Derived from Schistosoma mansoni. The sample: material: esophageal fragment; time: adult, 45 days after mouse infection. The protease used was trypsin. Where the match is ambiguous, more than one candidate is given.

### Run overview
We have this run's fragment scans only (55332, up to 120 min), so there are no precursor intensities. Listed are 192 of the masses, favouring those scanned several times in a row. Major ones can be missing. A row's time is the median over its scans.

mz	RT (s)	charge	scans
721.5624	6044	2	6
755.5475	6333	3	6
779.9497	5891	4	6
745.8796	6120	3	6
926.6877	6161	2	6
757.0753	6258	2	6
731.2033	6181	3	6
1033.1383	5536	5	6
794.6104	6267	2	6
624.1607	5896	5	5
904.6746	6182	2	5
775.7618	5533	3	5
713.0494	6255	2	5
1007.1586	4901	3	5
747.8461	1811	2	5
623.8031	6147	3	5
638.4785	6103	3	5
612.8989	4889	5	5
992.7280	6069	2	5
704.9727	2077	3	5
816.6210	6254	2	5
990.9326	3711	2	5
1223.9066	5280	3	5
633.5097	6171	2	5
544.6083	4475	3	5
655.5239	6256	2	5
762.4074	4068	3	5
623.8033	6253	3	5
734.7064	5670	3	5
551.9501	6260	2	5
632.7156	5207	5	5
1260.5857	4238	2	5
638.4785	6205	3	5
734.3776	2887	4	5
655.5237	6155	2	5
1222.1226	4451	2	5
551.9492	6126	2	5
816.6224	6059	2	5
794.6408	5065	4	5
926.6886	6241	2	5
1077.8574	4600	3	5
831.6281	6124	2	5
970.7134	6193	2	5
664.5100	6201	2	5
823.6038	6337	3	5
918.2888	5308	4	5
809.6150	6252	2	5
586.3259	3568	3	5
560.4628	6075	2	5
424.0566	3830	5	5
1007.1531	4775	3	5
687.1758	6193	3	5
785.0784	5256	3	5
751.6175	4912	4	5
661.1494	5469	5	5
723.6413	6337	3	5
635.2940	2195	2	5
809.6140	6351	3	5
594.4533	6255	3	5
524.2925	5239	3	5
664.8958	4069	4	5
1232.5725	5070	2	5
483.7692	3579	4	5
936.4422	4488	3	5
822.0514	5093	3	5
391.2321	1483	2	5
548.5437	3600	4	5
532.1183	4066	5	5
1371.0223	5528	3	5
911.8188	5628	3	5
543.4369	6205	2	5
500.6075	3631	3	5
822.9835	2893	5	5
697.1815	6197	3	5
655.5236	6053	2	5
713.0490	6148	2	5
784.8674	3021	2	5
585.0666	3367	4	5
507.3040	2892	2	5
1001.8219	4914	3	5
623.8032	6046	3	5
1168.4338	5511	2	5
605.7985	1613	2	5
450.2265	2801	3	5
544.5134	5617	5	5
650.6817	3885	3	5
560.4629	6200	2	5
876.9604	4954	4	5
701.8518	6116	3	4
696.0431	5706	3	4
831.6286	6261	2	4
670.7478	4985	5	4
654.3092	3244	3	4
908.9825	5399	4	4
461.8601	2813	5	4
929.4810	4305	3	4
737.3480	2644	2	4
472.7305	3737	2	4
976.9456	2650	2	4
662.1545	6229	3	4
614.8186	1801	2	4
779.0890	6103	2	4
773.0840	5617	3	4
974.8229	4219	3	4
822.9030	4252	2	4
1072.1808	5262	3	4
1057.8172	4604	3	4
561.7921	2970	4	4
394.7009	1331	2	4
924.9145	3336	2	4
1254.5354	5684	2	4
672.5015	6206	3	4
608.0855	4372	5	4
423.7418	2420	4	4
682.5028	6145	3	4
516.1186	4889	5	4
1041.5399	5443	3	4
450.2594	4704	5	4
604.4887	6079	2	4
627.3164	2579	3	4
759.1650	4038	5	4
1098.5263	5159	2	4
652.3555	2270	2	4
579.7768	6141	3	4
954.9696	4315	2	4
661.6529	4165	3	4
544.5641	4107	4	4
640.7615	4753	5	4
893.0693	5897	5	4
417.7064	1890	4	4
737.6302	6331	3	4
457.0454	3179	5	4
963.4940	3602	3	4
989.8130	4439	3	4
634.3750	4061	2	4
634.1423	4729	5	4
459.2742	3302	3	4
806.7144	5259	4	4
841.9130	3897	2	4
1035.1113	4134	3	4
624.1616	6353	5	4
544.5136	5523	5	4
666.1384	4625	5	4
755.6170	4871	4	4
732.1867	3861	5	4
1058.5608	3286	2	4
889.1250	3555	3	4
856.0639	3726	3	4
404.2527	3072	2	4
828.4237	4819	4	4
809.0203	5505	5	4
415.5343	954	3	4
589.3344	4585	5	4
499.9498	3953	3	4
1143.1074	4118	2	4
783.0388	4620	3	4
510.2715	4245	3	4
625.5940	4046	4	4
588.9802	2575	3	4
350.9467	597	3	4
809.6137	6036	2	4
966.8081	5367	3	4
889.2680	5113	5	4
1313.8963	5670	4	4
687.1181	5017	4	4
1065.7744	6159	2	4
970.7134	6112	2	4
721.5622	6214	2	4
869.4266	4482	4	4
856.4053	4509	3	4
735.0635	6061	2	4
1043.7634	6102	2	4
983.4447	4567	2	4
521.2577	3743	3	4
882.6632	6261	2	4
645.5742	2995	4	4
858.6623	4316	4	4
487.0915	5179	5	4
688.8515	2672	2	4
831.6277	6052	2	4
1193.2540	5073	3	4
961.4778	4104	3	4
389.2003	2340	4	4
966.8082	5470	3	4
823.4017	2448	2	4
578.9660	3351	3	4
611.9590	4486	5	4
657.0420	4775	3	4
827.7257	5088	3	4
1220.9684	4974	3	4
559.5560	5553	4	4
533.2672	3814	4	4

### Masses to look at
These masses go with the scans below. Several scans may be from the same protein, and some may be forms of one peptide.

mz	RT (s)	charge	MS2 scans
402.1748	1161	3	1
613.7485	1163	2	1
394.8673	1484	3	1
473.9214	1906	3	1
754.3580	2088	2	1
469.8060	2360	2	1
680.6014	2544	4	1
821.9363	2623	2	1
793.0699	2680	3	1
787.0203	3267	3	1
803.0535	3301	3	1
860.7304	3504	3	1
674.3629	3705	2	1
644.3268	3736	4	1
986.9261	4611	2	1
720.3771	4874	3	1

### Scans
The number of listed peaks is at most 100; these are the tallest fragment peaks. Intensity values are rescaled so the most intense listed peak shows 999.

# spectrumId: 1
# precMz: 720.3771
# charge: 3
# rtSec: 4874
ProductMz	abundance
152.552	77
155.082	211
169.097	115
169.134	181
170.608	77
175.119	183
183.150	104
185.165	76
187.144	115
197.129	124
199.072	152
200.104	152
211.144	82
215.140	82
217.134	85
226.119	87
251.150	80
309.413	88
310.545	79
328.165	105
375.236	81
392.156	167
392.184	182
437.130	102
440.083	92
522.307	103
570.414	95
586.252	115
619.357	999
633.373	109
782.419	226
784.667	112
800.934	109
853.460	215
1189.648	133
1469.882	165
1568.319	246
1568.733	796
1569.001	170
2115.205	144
Annotation: 175.12 is y(1), 375.24 is y(3), 522.31 is y(4), 619.36 is y(5), 782.42 is y(6), 853.46 is y(7), 586.25 is b(5)-H2O, 197.13 is a(2)
Ranking: {"[Gln->pyro-Glu]-QLYSEISNKFLAYPFSLR": "90%"}

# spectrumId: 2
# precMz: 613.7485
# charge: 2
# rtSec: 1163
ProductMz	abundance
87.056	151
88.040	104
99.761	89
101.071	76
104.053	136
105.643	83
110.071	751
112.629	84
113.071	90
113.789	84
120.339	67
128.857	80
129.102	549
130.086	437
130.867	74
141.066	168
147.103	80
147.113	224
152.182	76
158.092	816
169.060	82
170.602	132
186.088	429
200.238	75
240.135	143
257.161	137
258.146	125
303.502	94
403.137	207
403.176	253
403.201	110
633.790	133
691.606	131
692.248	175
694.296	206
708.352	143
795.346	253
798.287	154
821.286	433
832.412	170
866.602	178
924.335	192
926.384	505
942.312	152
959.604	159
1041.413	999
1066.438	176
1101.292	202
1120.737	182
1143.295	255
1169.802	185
Annotation: 147.11 is y(1), 694.30 is y(5), 795.35 is y(6), 926.38 is y(7), 1041.41 is y(8), 186.09 is b(2), 821.29 is b(7), 129.10 is y(1)-H2O, 130.09 is y(1)-NH3, 257.16 is y(2)-H2O, 258.15 is y(2)-NH3, 169.06 is b(2)-NH3, 87.06 is a(1), 158.09 is a(2), 88.04 is imm D, 101.07 is imm Q, 104.05 is imm M, 110.07 is imm H
Ranking: {"NADMTHEMQK and a sodium ion in place of a proton (+21.982 Da), position not fixed by the fragments": "90%"}

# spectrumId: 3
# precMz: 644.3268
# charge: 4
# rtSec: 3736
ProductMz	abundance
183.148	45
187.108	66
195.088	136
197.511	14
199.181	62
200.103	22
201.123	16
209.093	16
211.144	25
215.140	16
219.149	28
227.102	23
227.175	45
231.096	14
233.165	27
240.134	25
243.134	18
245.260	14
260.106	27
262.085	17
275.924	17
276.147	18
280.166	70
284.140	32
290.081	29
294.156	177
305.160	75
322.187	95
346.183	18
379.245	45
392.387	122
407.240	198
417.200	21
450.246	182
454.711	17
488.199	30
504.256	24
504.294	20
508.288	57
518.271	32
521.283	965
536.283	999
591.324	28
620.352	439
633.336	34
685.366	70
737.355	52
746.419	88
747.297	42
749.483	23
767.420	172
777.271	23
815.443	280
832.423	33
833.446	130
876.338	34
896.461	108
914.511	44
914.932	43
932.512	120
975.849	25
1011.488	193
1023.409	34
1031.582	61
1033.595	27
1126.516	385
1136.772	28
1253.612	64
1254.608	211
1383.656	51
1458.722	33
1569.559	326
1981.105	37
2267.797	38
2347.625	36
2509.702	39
Annotation: 322.19 is y(2), 450.25 is y(3), 521.28 is y(4), 620.35 is y(5), 767.42 is y(6), 896.46 is y(7), 1011.49 is y(8), 1126.52 is y(9), 1254.61 is y(10), 1383.66 is y(11), 914.93 is y(15)^2+, 195.09 is b(2), 294.16 is b(3), 407.24 is b(4), 536.28 is b(5), 633.34 is b(6), 746.42 is b(7), 833.45 is b(8), 932.51 is b(9), 1031.58 is b(10), 305.16 is y(2)-NH3, 504.26 is y(4)-NH3, 276.15 is b(3)-H2O, 518.27 is b(5)-H2O, 815.44 is b(8)-H2O, 914.51 is b(9)-H2O, 379.25 is a(4), 508.29 is a(5), 183.15 is int. PL-CO, 187.11 is int. SV, 200.10 is int. AQ, 201.12 is int. LS, 209.09 is int. EP-H2O, 211.14 is int. PL, 215.14 is int. IE-CO, 227.10 is int. EP, 243.13 is int. IE, 260.11 is int. VC[Carbamidomethyl], 262.09 is int. C[Carbamidomethyl]E-CO, 290.08 is int. C[Carbamidomethyl]E, 488.20 is int. EKDD
Ranking: {"HGVIEPLSVVC[Carbamidomethyl]EKDDEFVAQFR": "90%"}

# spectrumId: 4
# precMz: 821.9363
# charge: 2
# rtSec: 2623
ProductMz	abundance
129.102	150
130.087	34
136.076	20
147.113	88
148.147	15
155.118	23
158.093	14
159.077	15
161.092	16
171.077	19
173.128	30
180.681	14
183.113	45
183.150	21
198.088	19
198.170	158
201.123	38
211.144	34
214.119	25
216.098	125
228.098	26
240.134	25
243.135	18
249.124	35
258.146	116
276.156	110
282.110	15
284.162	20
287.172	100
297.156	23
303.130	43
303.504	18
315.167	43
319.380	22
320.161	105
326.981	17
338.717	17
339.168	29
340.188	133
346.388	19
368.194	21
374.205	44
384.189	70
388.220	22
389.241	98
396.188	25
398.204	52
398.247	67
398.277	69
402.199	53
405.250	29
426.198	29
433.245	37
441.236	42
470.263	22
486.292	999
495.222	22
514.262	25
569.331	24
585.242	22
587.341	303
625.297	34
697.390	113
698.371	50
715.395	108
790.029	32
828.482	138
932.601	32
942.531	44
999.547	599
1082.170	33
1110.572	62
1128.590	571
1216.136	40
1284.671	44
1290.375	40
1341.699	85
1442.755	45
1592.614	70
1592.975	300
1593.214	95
Annotation: 147.11 is y(1), 276.16 is y(2), 389.24 is y(3), 486.29 is y(4), 587.34 is y(5), 715.40 is y(6), 828.48 is y(7), 942.53 is y(8), 999.55 is y(9), 1128.59 is y(10), 1284.67 is y(12), 1341.70 is y(13), 1442.76 is y(14), 201.12 is b(2), 129.10 is y(1)-H2O, 130.09 is y(1)-NH3, 258.15 is y(2)-H2O, 569.33 is y(5)-H2O, 697.39 is y(6)-H2O, 698.37 is y(6)-NH3, 1110.57 is y(10)-H2O, 183.11 is b(2)-H2O, 284.16 is b(3)-H2O, 398.20 is b(5)-H2O, 173.13 is a(2), 159.08 is int. TG, 183.15 is int. PL-CO, 198.09 is int. TGG-H2O, 211.14 is int. PL, 214.12 is int. GGV, 216.10 is int. TGG, 243.14 is int. LE, 303.13 is int. STGG, 315.17 is int. TGGV, 340.19 is int. PLE, 441.24 is int. TPLE
Ranking: {"ISTGGVEGNIQTPLEK": "99%"}

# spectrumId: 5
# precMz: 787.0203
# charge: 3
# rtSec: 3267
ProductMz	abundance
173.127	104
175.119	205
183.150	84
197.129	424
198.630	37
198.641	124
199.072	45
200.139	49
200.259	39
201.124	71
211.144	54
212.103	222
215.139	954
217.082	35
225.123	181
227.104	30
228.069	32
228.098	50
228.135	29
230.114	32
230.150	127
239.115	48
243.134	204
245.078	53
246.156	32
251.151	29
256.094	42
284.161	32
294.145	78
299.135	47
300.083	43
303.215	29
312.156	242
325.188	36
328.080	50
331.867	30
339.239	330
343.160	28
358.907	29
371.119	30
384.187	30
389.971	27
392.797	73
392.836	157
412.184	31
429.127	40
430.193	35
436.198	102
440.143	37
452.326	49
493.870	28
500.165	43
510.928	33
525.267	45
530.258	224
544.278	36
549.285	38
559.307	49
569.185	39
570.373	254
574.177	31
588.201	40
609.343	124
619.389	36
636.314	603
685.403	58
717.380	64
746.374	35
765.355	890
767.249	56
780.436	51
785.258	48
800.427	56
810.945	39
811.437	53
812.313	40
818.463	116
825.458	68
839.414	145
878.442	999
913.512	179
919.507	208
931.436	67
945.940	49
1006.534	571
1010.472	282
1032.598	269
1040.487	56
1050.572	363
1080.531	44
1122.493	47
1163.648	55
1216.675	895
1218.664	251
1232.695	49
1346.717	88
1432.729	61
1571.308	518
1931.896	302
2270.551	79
Annotation: no ion series assigned
Ranking: not identified

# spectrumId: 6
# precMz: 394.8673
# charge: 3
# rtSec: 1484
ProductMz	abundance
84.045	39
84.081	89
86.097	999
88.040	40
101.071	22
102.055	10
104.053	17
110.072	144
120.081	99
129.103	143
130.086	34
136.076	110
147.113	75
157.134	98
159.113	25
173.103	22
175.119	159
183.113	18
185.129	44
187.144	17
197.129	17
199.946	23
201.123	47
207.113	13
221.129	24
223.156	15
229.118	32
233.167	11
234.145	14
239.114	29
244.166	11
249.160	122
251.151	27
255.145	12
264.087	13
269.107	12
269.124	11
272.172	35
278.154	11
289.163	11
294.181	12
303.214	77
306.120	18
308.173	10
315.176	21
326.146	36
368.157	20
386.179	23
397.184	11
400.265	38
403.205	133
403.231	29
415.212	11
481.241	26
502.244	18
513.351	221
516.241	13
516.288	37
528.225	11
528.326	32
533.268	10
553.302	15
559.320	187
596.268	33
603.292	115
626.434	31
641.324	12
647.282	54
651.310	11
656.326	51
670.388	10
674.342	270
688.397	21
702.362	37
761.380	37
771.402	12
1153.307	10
Annotation: 175.12 is y(1), 289.16 is y(2), 403.21 is y(3), 516.29 is y(4), 239.11 is b(2), 368.16 is b(3), 481.24 is b(4), 596.27 is b(5), 386.18 is y(3)-NH3, 84.05 is imm E-H2O, 86.10 is imm L/I, 88.04 is imm D, 102.06 is imm E, 110.07 is imm H
Ranking: {"HTEIDAINNR": "99%"}

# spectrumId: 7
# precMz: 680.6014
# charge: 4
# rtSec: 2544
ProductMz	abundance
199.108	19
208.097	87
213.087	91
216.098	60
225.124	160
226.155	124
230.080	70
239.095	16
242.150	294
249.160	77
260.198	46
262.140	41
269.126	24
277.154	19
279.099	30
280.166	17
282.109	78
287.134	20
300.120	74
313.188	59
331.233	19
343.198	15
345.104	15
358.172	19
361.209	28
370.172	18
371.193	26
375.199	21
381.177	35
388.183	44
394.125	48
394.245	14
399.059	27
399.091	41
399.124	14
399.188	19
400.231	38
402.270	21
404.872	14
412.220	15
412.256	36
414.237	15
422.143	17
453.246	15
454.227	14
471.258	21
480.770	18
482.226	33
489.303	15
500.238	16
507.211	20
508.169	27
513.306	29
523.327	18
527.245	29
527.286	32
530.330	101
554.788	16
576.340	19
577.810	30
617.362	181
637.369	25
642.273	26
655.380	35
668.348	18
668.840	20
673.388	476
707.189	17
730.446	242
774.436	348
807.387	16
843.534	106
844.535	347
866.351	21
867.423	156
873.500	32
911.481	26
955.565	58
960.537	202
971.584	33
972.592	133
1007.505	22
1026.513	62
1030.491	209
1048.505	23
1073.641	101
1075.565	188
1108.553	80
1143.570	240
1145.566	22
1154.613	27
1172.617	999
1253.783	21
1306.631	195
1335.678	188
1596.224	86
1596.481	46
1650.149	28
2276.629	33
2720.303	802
Annotation: 262.14 is y(2), 361.21 is y(3), 489.30 is y(4), 576.34 is y(5), 673.39 is y(6), 774.44 is y(7), 873.50 is y(8), 960.54 is y(9), 480.77 is y(9)^2+, 1075.57 is y(10), 1172.62 is y(11), 1335.68 is y(12), 668.35 is y(12)^2+, 242.15 is b(2), 554.79 is b(10)^2+, 343.20 is y(3)-H2O, 655.38 is y(6)-H2O, 1154.61 is y(11)-H2O, 577.81 is y(11)-H2O^2+, 225.12 is b(2)-NH3, 282.11 is int. PDS-H2O, 300.12 is int. PDS, 313.19 is int. PSK, 345.10 is int. NDD, 394.13 is int. DDY, 399.19 is int. PDSV, 412.22 is int. PTVN, 412.26 is int. PSKV, 414.24 is int. TPSK, 500.24 is int. PDSVT, 507.21 is int. DDYL, 508.17 is int. NDDY, 523.33 is int. PKPTV, 527.25 is int. PTVND, 527.29 is int. PSKVD, 637.37 is int. PKPTVN, 642.27 is int. PTVNDD
Ranking: {"LQPKPTVNDDYLYPDSVTPSKVDK": "99%"}

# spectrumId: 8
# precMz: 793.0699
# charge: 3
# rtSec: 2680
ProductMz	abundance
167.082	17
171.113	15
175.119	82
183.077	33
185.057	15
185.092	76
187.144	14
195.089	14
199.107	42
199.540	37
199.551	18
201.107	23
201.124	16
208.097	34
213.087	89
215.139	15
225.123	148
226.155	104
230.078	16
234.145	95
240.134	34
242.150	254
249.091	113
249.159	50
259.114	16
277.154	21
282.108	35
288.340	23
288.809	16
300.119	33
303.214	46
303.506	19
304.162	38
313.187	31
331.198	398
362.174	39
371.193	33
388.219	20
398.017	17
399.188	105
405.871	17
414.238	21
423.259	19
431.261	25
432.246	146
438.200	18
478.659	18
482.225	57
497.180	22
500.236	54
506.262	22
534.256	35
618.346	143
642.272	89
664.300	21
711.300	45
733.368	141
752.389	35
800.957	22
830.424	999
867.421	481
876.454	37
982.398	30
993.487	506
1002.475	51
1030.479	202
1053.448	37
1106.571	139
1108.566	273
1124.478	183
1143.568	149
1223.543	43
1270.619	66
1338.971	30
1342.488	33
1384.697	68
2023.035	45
Against scan 7, the neutral mass is about 342.19 Da lighter. Shared peaks include scan 7's b(2). Shifted by that mass: scan 7's y(5) to 234.15 (y(2) here), y(6) to 331.20 (y(3) here), y(7) to 432.25 (y(4) here), y(9) to 618.35 (y(6) here), y(10) to 733.37 (y(7) here).
Annotation: 234.15 is y(2), 331.20 is y(3), 432.25 is y(4), 618.35 is y(6), 733.37 is y(7), 830.42 is y(8), 993.49 is y(9), 1106.57 is y(10), 242.15 is b(2), 1108.57 is b(10), 313.19 is y(3)-H2O, 414.24 is y(4)-H2O, 225.12 is b(2)-NH3, 167.08 is int. PS-H2O, 171.11 is int. PT-CO, 185.09 is int. PS, 199.11 is int. PT, 201.12 is int. TV, 213.09 is int. PD, 226.16 is int. PK, 230.08 is int. ND, 249.16 is int. YL-CO, 277.15 is int. YL, 282.11 is int. PDS-H2O, 300.12 is int. PDS, 399.19 is int. PDSV, 500.24 is int. PDSVT, 642.27 is int. PTVNDD
Ranking: {"LQPKPTVNDDYLYPDSVTPSK": "99%"}

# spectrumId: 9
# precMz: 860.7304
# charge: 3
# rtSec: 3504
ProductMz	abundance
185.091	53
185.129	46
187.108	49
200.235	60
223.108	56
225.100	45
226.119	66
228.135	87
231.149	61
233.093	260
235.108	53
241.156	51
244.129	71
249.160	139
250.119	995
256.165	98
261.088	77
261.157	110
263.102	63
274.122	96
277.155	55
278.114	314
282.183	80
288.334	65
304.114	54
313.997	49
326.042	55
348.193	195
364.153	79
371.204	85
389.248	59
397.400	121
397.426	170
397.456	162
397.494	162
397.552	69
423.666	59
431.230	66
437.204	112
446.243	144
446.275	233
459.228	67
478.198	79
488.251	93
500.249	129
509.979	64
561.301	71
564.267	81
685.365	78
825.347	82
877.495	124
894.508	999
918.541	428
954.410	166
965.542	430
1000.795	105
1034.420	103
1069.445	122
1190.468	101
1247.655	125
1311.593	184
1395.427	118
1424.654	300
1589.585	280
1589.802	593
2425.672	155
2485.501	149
Annotation: 261.16 is y(2), 389.25 is y(3), 446.28 is y(4), 561.30 is y(5), 954.41 is y(8), 1069.45 is y(9), 1311.59 is y(11), 1424.65 is y(12), 278.11 is b(2), 244.13 is y(2)-NH3, 261.09 is b(2)-NH3, 250.12 is a(2), 304.11 is int. STD, 364.15 is int. TDF
Ranking: {"NYSTDFITDVLNKDDYDDGKNK": "90%"}

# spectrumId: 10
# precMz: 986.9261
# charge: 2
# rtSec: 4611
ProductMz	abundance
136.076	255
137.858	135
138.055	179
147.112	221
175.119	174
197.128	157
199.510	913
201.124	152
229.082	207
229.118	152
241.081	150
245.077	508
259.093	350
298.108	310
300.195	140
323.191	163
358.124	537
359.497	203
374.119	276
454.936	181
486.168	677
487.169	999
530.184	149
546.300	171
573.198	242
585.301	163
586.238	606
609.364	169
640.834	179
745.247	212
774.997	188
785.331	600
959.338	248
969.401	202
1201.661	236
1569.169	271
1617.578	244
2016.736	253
Annotation: no ion series assigned
Ranking: not identified

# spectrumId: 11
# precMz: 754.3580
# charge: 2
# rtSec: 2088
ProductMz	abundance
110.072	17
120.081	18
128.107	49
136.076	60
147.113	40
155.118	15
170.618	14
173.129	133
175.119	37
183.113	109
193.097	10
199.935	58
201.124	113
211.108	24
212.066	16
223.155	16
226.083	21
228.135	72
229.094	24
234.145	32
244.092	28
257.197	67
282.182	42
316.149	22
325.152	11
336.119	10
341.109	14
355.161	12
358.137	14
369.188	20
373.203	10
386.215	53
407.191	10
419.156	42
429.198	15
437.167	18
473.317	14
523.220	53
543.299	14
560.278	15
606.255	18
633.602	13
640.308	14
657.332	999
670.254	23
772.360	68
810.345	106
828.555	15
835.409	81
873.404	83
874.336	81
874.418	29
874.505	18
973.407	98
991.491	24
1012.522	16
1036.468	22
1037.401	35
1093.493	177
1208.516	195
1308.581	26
Annotation: 175.12 is y(1), 386.22 is y(3), 560.28 is y(5), 657.33 is y(6), 772.36 is y(7), 873.40 is y(8), 1036.47 is y(9), 1093.49 is y(10), 1208.52 is y(11), 201.12 is b(2), 369.19 is y(3)-NH3, 640.31 is y(6)-NH3, 183.11 is b(2)-H2O, 282.18 is b(3)-H2O, 173.13 is a(2), 316.15 is int. TVD, 336.12 is int. DGY, 437.17 is int. DGYT, 136.08 is imm Y
Ranking: {"VTVDGYTDPSSPNR": "99%"}

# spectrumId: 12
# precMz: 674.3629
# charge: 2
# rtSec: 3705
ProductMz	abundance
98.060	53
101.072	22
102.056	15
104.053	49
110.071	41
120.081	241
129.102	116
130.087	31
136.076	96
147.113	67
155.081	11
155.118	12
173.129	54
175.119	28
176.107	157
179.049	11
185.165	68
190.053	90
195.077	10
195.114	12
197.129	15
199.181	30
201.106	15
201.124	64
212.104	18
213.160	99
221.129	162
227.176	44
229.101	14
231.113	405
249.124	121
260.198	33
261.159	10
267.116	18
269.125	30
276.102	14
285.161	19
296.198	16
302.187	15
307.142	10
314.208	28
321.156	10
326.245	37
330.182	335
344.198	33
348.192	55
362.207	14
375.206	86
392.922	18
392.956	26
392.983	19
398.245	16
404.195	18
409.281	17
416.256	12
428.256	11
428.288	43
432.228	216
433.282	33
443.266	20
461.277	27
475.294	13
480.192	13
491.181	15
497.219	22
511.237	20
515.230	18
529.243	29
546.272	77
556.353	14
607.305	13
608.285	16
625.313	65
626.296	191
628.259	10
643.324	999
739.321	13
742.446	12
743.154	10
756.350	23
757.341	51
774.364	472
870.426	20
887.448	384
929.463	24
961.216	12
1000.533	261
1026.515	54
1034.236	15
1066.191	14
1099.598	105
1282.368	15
Annotation: 147.11 is y(1), 375.21 is y(3), 432.23 is y(4), 546.27 is y(5), 643.32 is y(6), 774.36 is y(7), 887.45 is y(8), 1000.53 is y(9), 1099.60 is y(10), 249.12 is b(2), 348.19 is b(3), 461.28 is b(4), 129.10 is y(1)-H2O, 130.09 is y(1)-NH3, 529.24 is y(5)-NH3, 626.30 is y(6)-NH3, 757.34 is y(7)-NH3, 870.43 is y(8)-NH3, 231.11 is b(2)-H2O, 330.18 is b(3)-H2O, 443.27 is b(4)-H2O, 556.35 is b(5)-H2O, 221.13 is a(2), 433.28 is a(4), 155.08 is int. GP, 173.13 is int. TV-CO, 185.17 is int. VL-CO, 199.18 is int. LL-CO, 201.11 is int. MP-CO, 201.12 is int. TV, 212.10 is int. PN, 213.16 is int. VL, 227.18 is int. LL, 229.10 is int. MP, 269.13 is int. PNG, 296.20 is int. TVL-H2O, 314.21 is int. TVL, 326.25 is int. VLL, 497.22 is int. PNGPM, 104.05 is imm M, 120.08 is imm F
Ranking: {"FTVLLMPNGPMK": "99%"}

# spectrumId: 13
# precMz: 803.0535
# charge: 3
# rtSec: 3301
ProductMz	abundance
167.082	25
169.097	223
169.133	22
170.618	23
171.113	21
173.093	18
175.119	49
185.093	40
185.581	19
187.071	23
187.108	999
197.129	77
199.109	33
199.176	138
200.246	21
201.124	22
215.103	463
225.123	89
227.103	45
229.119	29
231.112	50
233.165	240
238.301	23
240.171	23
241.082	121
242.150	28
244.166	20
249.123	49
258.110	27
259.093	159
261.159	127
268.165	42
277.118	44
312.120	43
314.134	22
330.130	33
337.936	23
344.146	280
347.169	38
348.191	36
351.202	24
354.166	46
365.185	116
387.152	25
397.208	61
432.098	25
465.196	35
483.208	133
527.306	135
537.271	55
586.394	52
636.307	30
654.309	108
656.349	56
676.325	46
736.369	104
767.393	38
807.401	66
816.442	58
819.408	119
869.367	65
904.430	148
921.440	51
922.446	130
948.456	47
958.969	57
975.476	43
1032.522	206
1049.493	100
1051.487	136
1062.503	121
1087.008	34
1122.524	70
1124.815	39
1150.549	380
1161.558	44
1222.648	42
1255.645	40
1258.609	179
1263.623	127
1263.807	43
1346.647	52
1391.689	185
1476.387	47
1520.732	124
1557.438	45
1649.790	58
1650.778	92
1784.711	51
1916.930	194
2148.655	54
Annotation: 527.31 is y(4), 656.35 is y(5), 819.41 is y(6), 948.46 is y(7), 1049.49 is y(8), 1150.55 is y(9), 1263.62 is y(10), 1391.69 is y(11), 1520.73 is y(12), 1649.79 is y(13), 1916.93 is y(16), 958.97 is y(16)^2+, 215.10 is b(2), 344.15 is b(3), 1122.52 is b(19)-NH3^2+, 187.11 is a(2), 169.10 is int. PA, 171.11 is int. AV, 201.12 is int. VE-CO, 229.12 is int. VE, 241.08 is int. EE-H2O, 242.15 is int. QI, 249.12 is int. EF-CO, 258.11 is int. EQ, 259.09 is int. EE, 268.17 is int. PAV, 277.12 is int. EF, 387.15 is int. EEQ, 397.21 is int. PAVE, 654.31 is int. PAVEEQ
Ranking: {"DVEFPAVEEQITTEYESHRK": "99%"}
Probably mixed in: FLSPESEDDVNILK (2+), giving 261.16 is b(2), 348.19 is b(3), 586.39 is y(5), 816.44 is y(7), 1032.52 is y(9), 1161.56 is y(10), 1258.61 is y(11)

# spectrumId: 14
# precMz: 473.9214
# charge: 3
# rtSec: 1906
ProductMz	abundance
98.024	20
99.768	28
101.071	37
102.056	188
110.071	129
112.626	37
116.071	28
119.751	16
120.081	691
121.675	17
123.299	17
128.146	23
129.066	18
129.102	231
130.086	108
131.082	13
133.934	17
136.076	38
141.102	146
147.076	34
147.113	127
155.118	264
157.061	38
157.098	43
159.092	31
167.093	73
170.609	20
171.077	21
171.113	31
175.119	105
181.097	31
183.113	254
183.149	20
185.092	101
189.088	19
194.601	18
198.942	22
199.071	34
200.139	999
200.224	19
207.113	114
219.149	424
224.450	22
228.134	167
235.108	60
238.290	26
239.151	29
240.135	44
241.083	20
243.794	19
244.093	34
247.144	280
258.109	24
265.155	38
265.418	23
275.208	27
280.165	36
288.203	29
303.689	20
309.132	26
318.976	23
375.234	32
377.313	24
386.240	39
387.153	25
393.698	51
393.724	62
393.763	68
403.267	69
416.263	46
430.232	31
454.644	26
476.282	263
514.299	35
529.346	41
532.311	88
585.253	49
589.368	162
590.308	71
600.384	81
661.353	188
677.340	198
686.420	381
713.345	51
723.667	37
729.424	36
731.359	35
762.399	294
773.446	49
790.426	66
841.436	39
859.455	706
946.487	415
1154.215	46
Annotation: 147.11 is y(1), 275.21 is y(2), 403.27 is y(3), 532.31 is y(4), 661.35 is y(5), 762.40 is y(6), 859.46 is y(7), 430.23 is y(7)^2+, 946.49 is y(8), 228.13 is b(2), 129.10 is y(1)-H2O, 130.09 is y(1)-NH3, 386.24 is y(3)-NH3, 514.30 is y(4)-H2O, 841.44 is y(7)-H2O, 200.14 is a(2), 157.10 is int. SP-CO, 185.09 is int. SP, 207.11 is int. FS-CO, 219.15 is int. VF-CO, 235.11 is int. FS, 247.14 is int. VF, 258.11 is int. EQ, 387.15 is int. EEQ, 585.25 is int. PTEEQ, 713.35 is int. PTEEQK, 101.07 is imm Q, 102.06 is imm E, 120.08 is imm F
Ranking: {"NIVFSPTEEQKK": "99%"}
Probably mixed in: SSSPLTISR (2+), giving 175.12 is y(1), 375.23 is y(3), 476.28 is y(4), 589.37 is y(5), 686.42 is y(6)

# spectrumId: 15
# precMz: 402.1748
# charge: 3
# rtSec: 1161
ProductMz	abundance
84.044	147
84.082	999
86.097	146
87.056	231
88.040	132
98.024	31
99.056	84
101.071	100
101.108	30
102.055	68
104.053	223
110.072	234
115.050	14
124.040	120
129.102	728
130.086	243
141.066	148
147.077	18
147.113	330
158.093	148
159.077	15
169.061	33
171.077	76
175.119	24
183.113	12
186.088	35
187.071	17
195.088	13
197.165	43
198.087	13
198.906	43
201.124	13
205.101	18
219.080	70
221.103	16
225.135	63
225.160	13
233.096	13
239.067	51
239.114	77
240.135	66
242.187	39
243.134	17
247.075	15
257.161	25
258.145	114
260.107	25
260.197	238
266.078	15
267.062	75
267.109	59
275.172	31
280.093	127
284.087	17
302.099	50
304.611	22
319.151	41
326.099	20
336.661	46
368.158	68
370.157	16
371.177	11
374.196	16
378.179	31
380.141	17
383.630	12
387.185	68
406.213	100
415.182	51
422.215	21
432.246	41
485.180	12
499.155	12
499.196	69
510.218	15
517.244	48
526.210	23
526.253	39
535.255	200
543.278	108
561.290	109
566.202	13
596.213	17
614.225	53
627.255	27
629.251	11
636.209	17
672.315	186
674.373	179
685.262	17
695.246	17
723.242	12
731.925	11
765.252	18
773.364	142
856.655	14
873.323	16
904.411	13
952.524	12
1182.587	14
Compared with scan 2, this peptide measures about 21.98 Da lighter. The peaks in common include scan 2's b(2) and y(1). Shifted by that mass: that scan's y(5) to 672.32, y(6) to 773.36, y(7) to 904.41.
Annotation: 147.11 is y(1), 275.17 is y(2), 406.21 is y(3), 535.26 is y(4), 672.32 is y(5), 336.66 is y(5)^2+, 773.36 is y(6), 387.19 is y(6)^2+, 904.41 is y(7), 510.22 is y(8)^2+, 186.09 is b(2), 129.10 is y(1)-H2O, 130.09 is y(1)-NH3, 257.16 is y(2)-H2O, 258.15 is y(2)-NH3, 517.24 is y(4)-H2O, 378.18 is y(6)-H2O^2+, 169.06 is b(2)-NH3, 284.09 is b(3)-NH3, 87.06 is a(1), 158.09 is a(2), 368.16 is int. THE, 370.16 is int. MTH, 485.18 is int. DMTH, 499.20 is int. MTHE, 526.21 is int. HEMQ, 84.04 is imm E-H2O, 84.08 is imm K-NH3, 88.04 is imm D, 101.07 is imm Q, 101.11 is imm K, 102.06 is imm E, 104.05 is imm M, 110.07 is imm H
Ranking: {"NADMTHEMQK": "99%"}
Probably mixed in: KLEGDLK (2+), giving 242.19 is b(2), 260.20 is y(2), 432.25 is y(4), 543.28 is b(5), 561.29 is y(5), 674.37 is y(6)

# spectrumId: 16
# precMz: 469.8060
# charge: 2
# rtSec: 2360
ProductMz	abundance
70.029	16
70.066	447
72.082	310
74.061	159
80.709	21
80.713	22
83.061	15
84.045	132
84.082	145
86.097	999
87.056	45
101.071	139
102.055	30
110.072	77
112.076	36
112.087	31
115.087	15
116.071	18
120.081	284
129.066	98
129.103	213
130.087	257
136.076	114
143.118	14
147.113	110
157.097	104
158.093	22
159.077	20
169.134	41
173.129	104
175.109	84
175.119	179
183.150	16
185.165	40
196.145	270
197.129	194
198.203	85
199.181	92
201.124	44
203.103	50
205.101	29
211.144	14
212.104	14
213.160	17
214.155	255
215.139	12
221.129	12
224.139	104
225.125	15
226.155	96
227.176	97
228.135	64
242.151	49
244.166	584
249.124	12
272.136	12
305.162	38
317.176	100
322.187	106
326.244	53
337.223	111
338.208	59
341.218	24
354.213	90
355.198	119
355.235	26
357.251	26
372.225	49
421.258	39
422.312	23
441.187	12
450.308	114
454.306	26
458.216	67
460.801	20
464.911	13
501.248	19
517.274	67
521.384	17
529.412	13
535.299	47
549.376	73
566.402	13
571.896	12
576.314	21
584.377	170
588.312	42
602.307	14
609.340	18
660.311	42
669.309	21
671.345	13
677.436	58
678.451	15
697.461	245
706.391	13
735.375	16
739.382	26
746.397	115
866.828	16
Annotation: 147.11 is y(1), 244.17 is y(2), 372.23 is y(3), 584.38 is y(5), 697.46 is y(6), 242.15 is b(2), 355.24 is b(3), 129.10 is y(1)-H2O, 130.09 is y(1)-NH3, 226.16 is y(2)-H2O, 354.21 is y(3)-H2O, 355.20 is y(3)-NH3, 224.14 is b(2)-H2O, 225.13 is b(2)-NH3, 337.22 is b(3)-H2O, 338.21 is b(3)-NH3, 450.31 is b(4)-H2O, 549.38 is b(5)-H2O, 677.44 is b(6)-H2O, 101.07 is a(1), 214.16 is a(2), 460.80 is parent-H2O^2+, 185.17 is int. IV-CO, 199.18 is int. IL-CO, 213.16 is int. IV, 227.18 is int. IL, 228.14 is int. VQ, 326.24 is int. LIV, 341.22 is int. IVQ, 454.31 is int. LIVQ, 70.07 is imm P, 72.08 is imm V, 84.05 is imm Q-NH3, 84.08 is imm K-NH3, 86.10 is imm L/I
Ranking: {"QILIVQPK": "99%"}
Probably mixed in: TTWRDPNNVFR (3+), giving 175.12 is y(1), 203.10 is b(2), 322.19 is y(2), 421.26 is y(3), 535.30 is y(4), 660.31 is b(5), 746.40 is y(6)

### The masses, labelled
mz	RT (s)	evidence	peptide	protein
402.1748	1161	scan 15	NADMTHEMQK	Dynein light chain (A0A5K4F6V1)
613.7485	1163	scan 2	NADMTHEMQK + a sodium ion in place of a proton (+21.982 Da) (site open)	Dynein light chain (A0A5K4F6V1)
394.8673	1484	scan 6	HTEIDAINNR	Putative rhoptry associated membrane antigen (A0A3Q0KHA7)
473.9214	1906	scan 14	NIVFSPTEEQKK	Proliferation-associated protein 2G4, 38kDa (M24 family) (A0A3Q0KPU0)
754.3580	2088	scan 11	VTVDGYTDPSSPNR	Smad4
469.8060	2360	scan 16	QILIVQPK	Putative rhoptry associated membrane antigen (A0A3Q0KHA7)
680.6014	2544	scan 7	LQPKPTVNDDYLYPDSVTPSKVDK	Putative rhoptry associated membrane antigen (A0A3Q0KHA7)
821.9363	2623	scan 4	ISTGGVEGNIQTPLEK	Putative rhoptry associated membrane antigen (A0A3Q0KHA7)
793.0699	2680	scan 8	LQPKPTVNDDYLYPDSVTPSK	Putative rhoptry associated membrane antigen (A0A3Q0KHA7)
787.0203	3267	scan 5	unknown	-
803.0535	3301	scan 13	DVEFPAVEEQITTEYESHRK	Putative rhoptry associated membrane antigen (A0A3Q0KHA7)
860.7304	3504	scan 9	NYSTDFITDVLNKDDYDDGKNK	Putative rhoptry associated membrane antigen (A0A3Q0KHA7)
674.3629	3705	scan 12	FTVLLMPNGPMK	Proliferation-associated protein 2G4, 38kDa (M24 family) (A0A3Q0KPU0)
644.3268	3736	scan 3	HGVIEPLSVVC[Carbamidomethyl]EKDDEFVAQFR	Proliferation-associated protein 2G4, 38kDa (M24 family) (A0A3Q0KPU0)
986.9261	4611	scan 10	unknown	-
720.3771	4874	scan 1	[Gln->pyro-Glu]-QLYSEISNKFLAYPFSLR	Proliferation-associated protein 2G4, 38kDa (M24 family) (A0A3Q0KPU0)

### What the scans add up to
- Scans 1, 3, 12 and 14: 4 peptides of Proliferation-associated protein 2G4, 38kDa (M24 family) (A0A3Q0KPU0). These scans cover residues 202-213, 265-282 and 300-333 of its 383 residues.
- Scans 4, 6, 7, 8, 9, 13 and 16: 7 peptides of Putative rhoptry associated membrane antigen (A0A3Q0KHA7). These scans cover residues 335-350, 406-425, 448-469, 508-517, 744-767 and 869-876 of its 901 residues.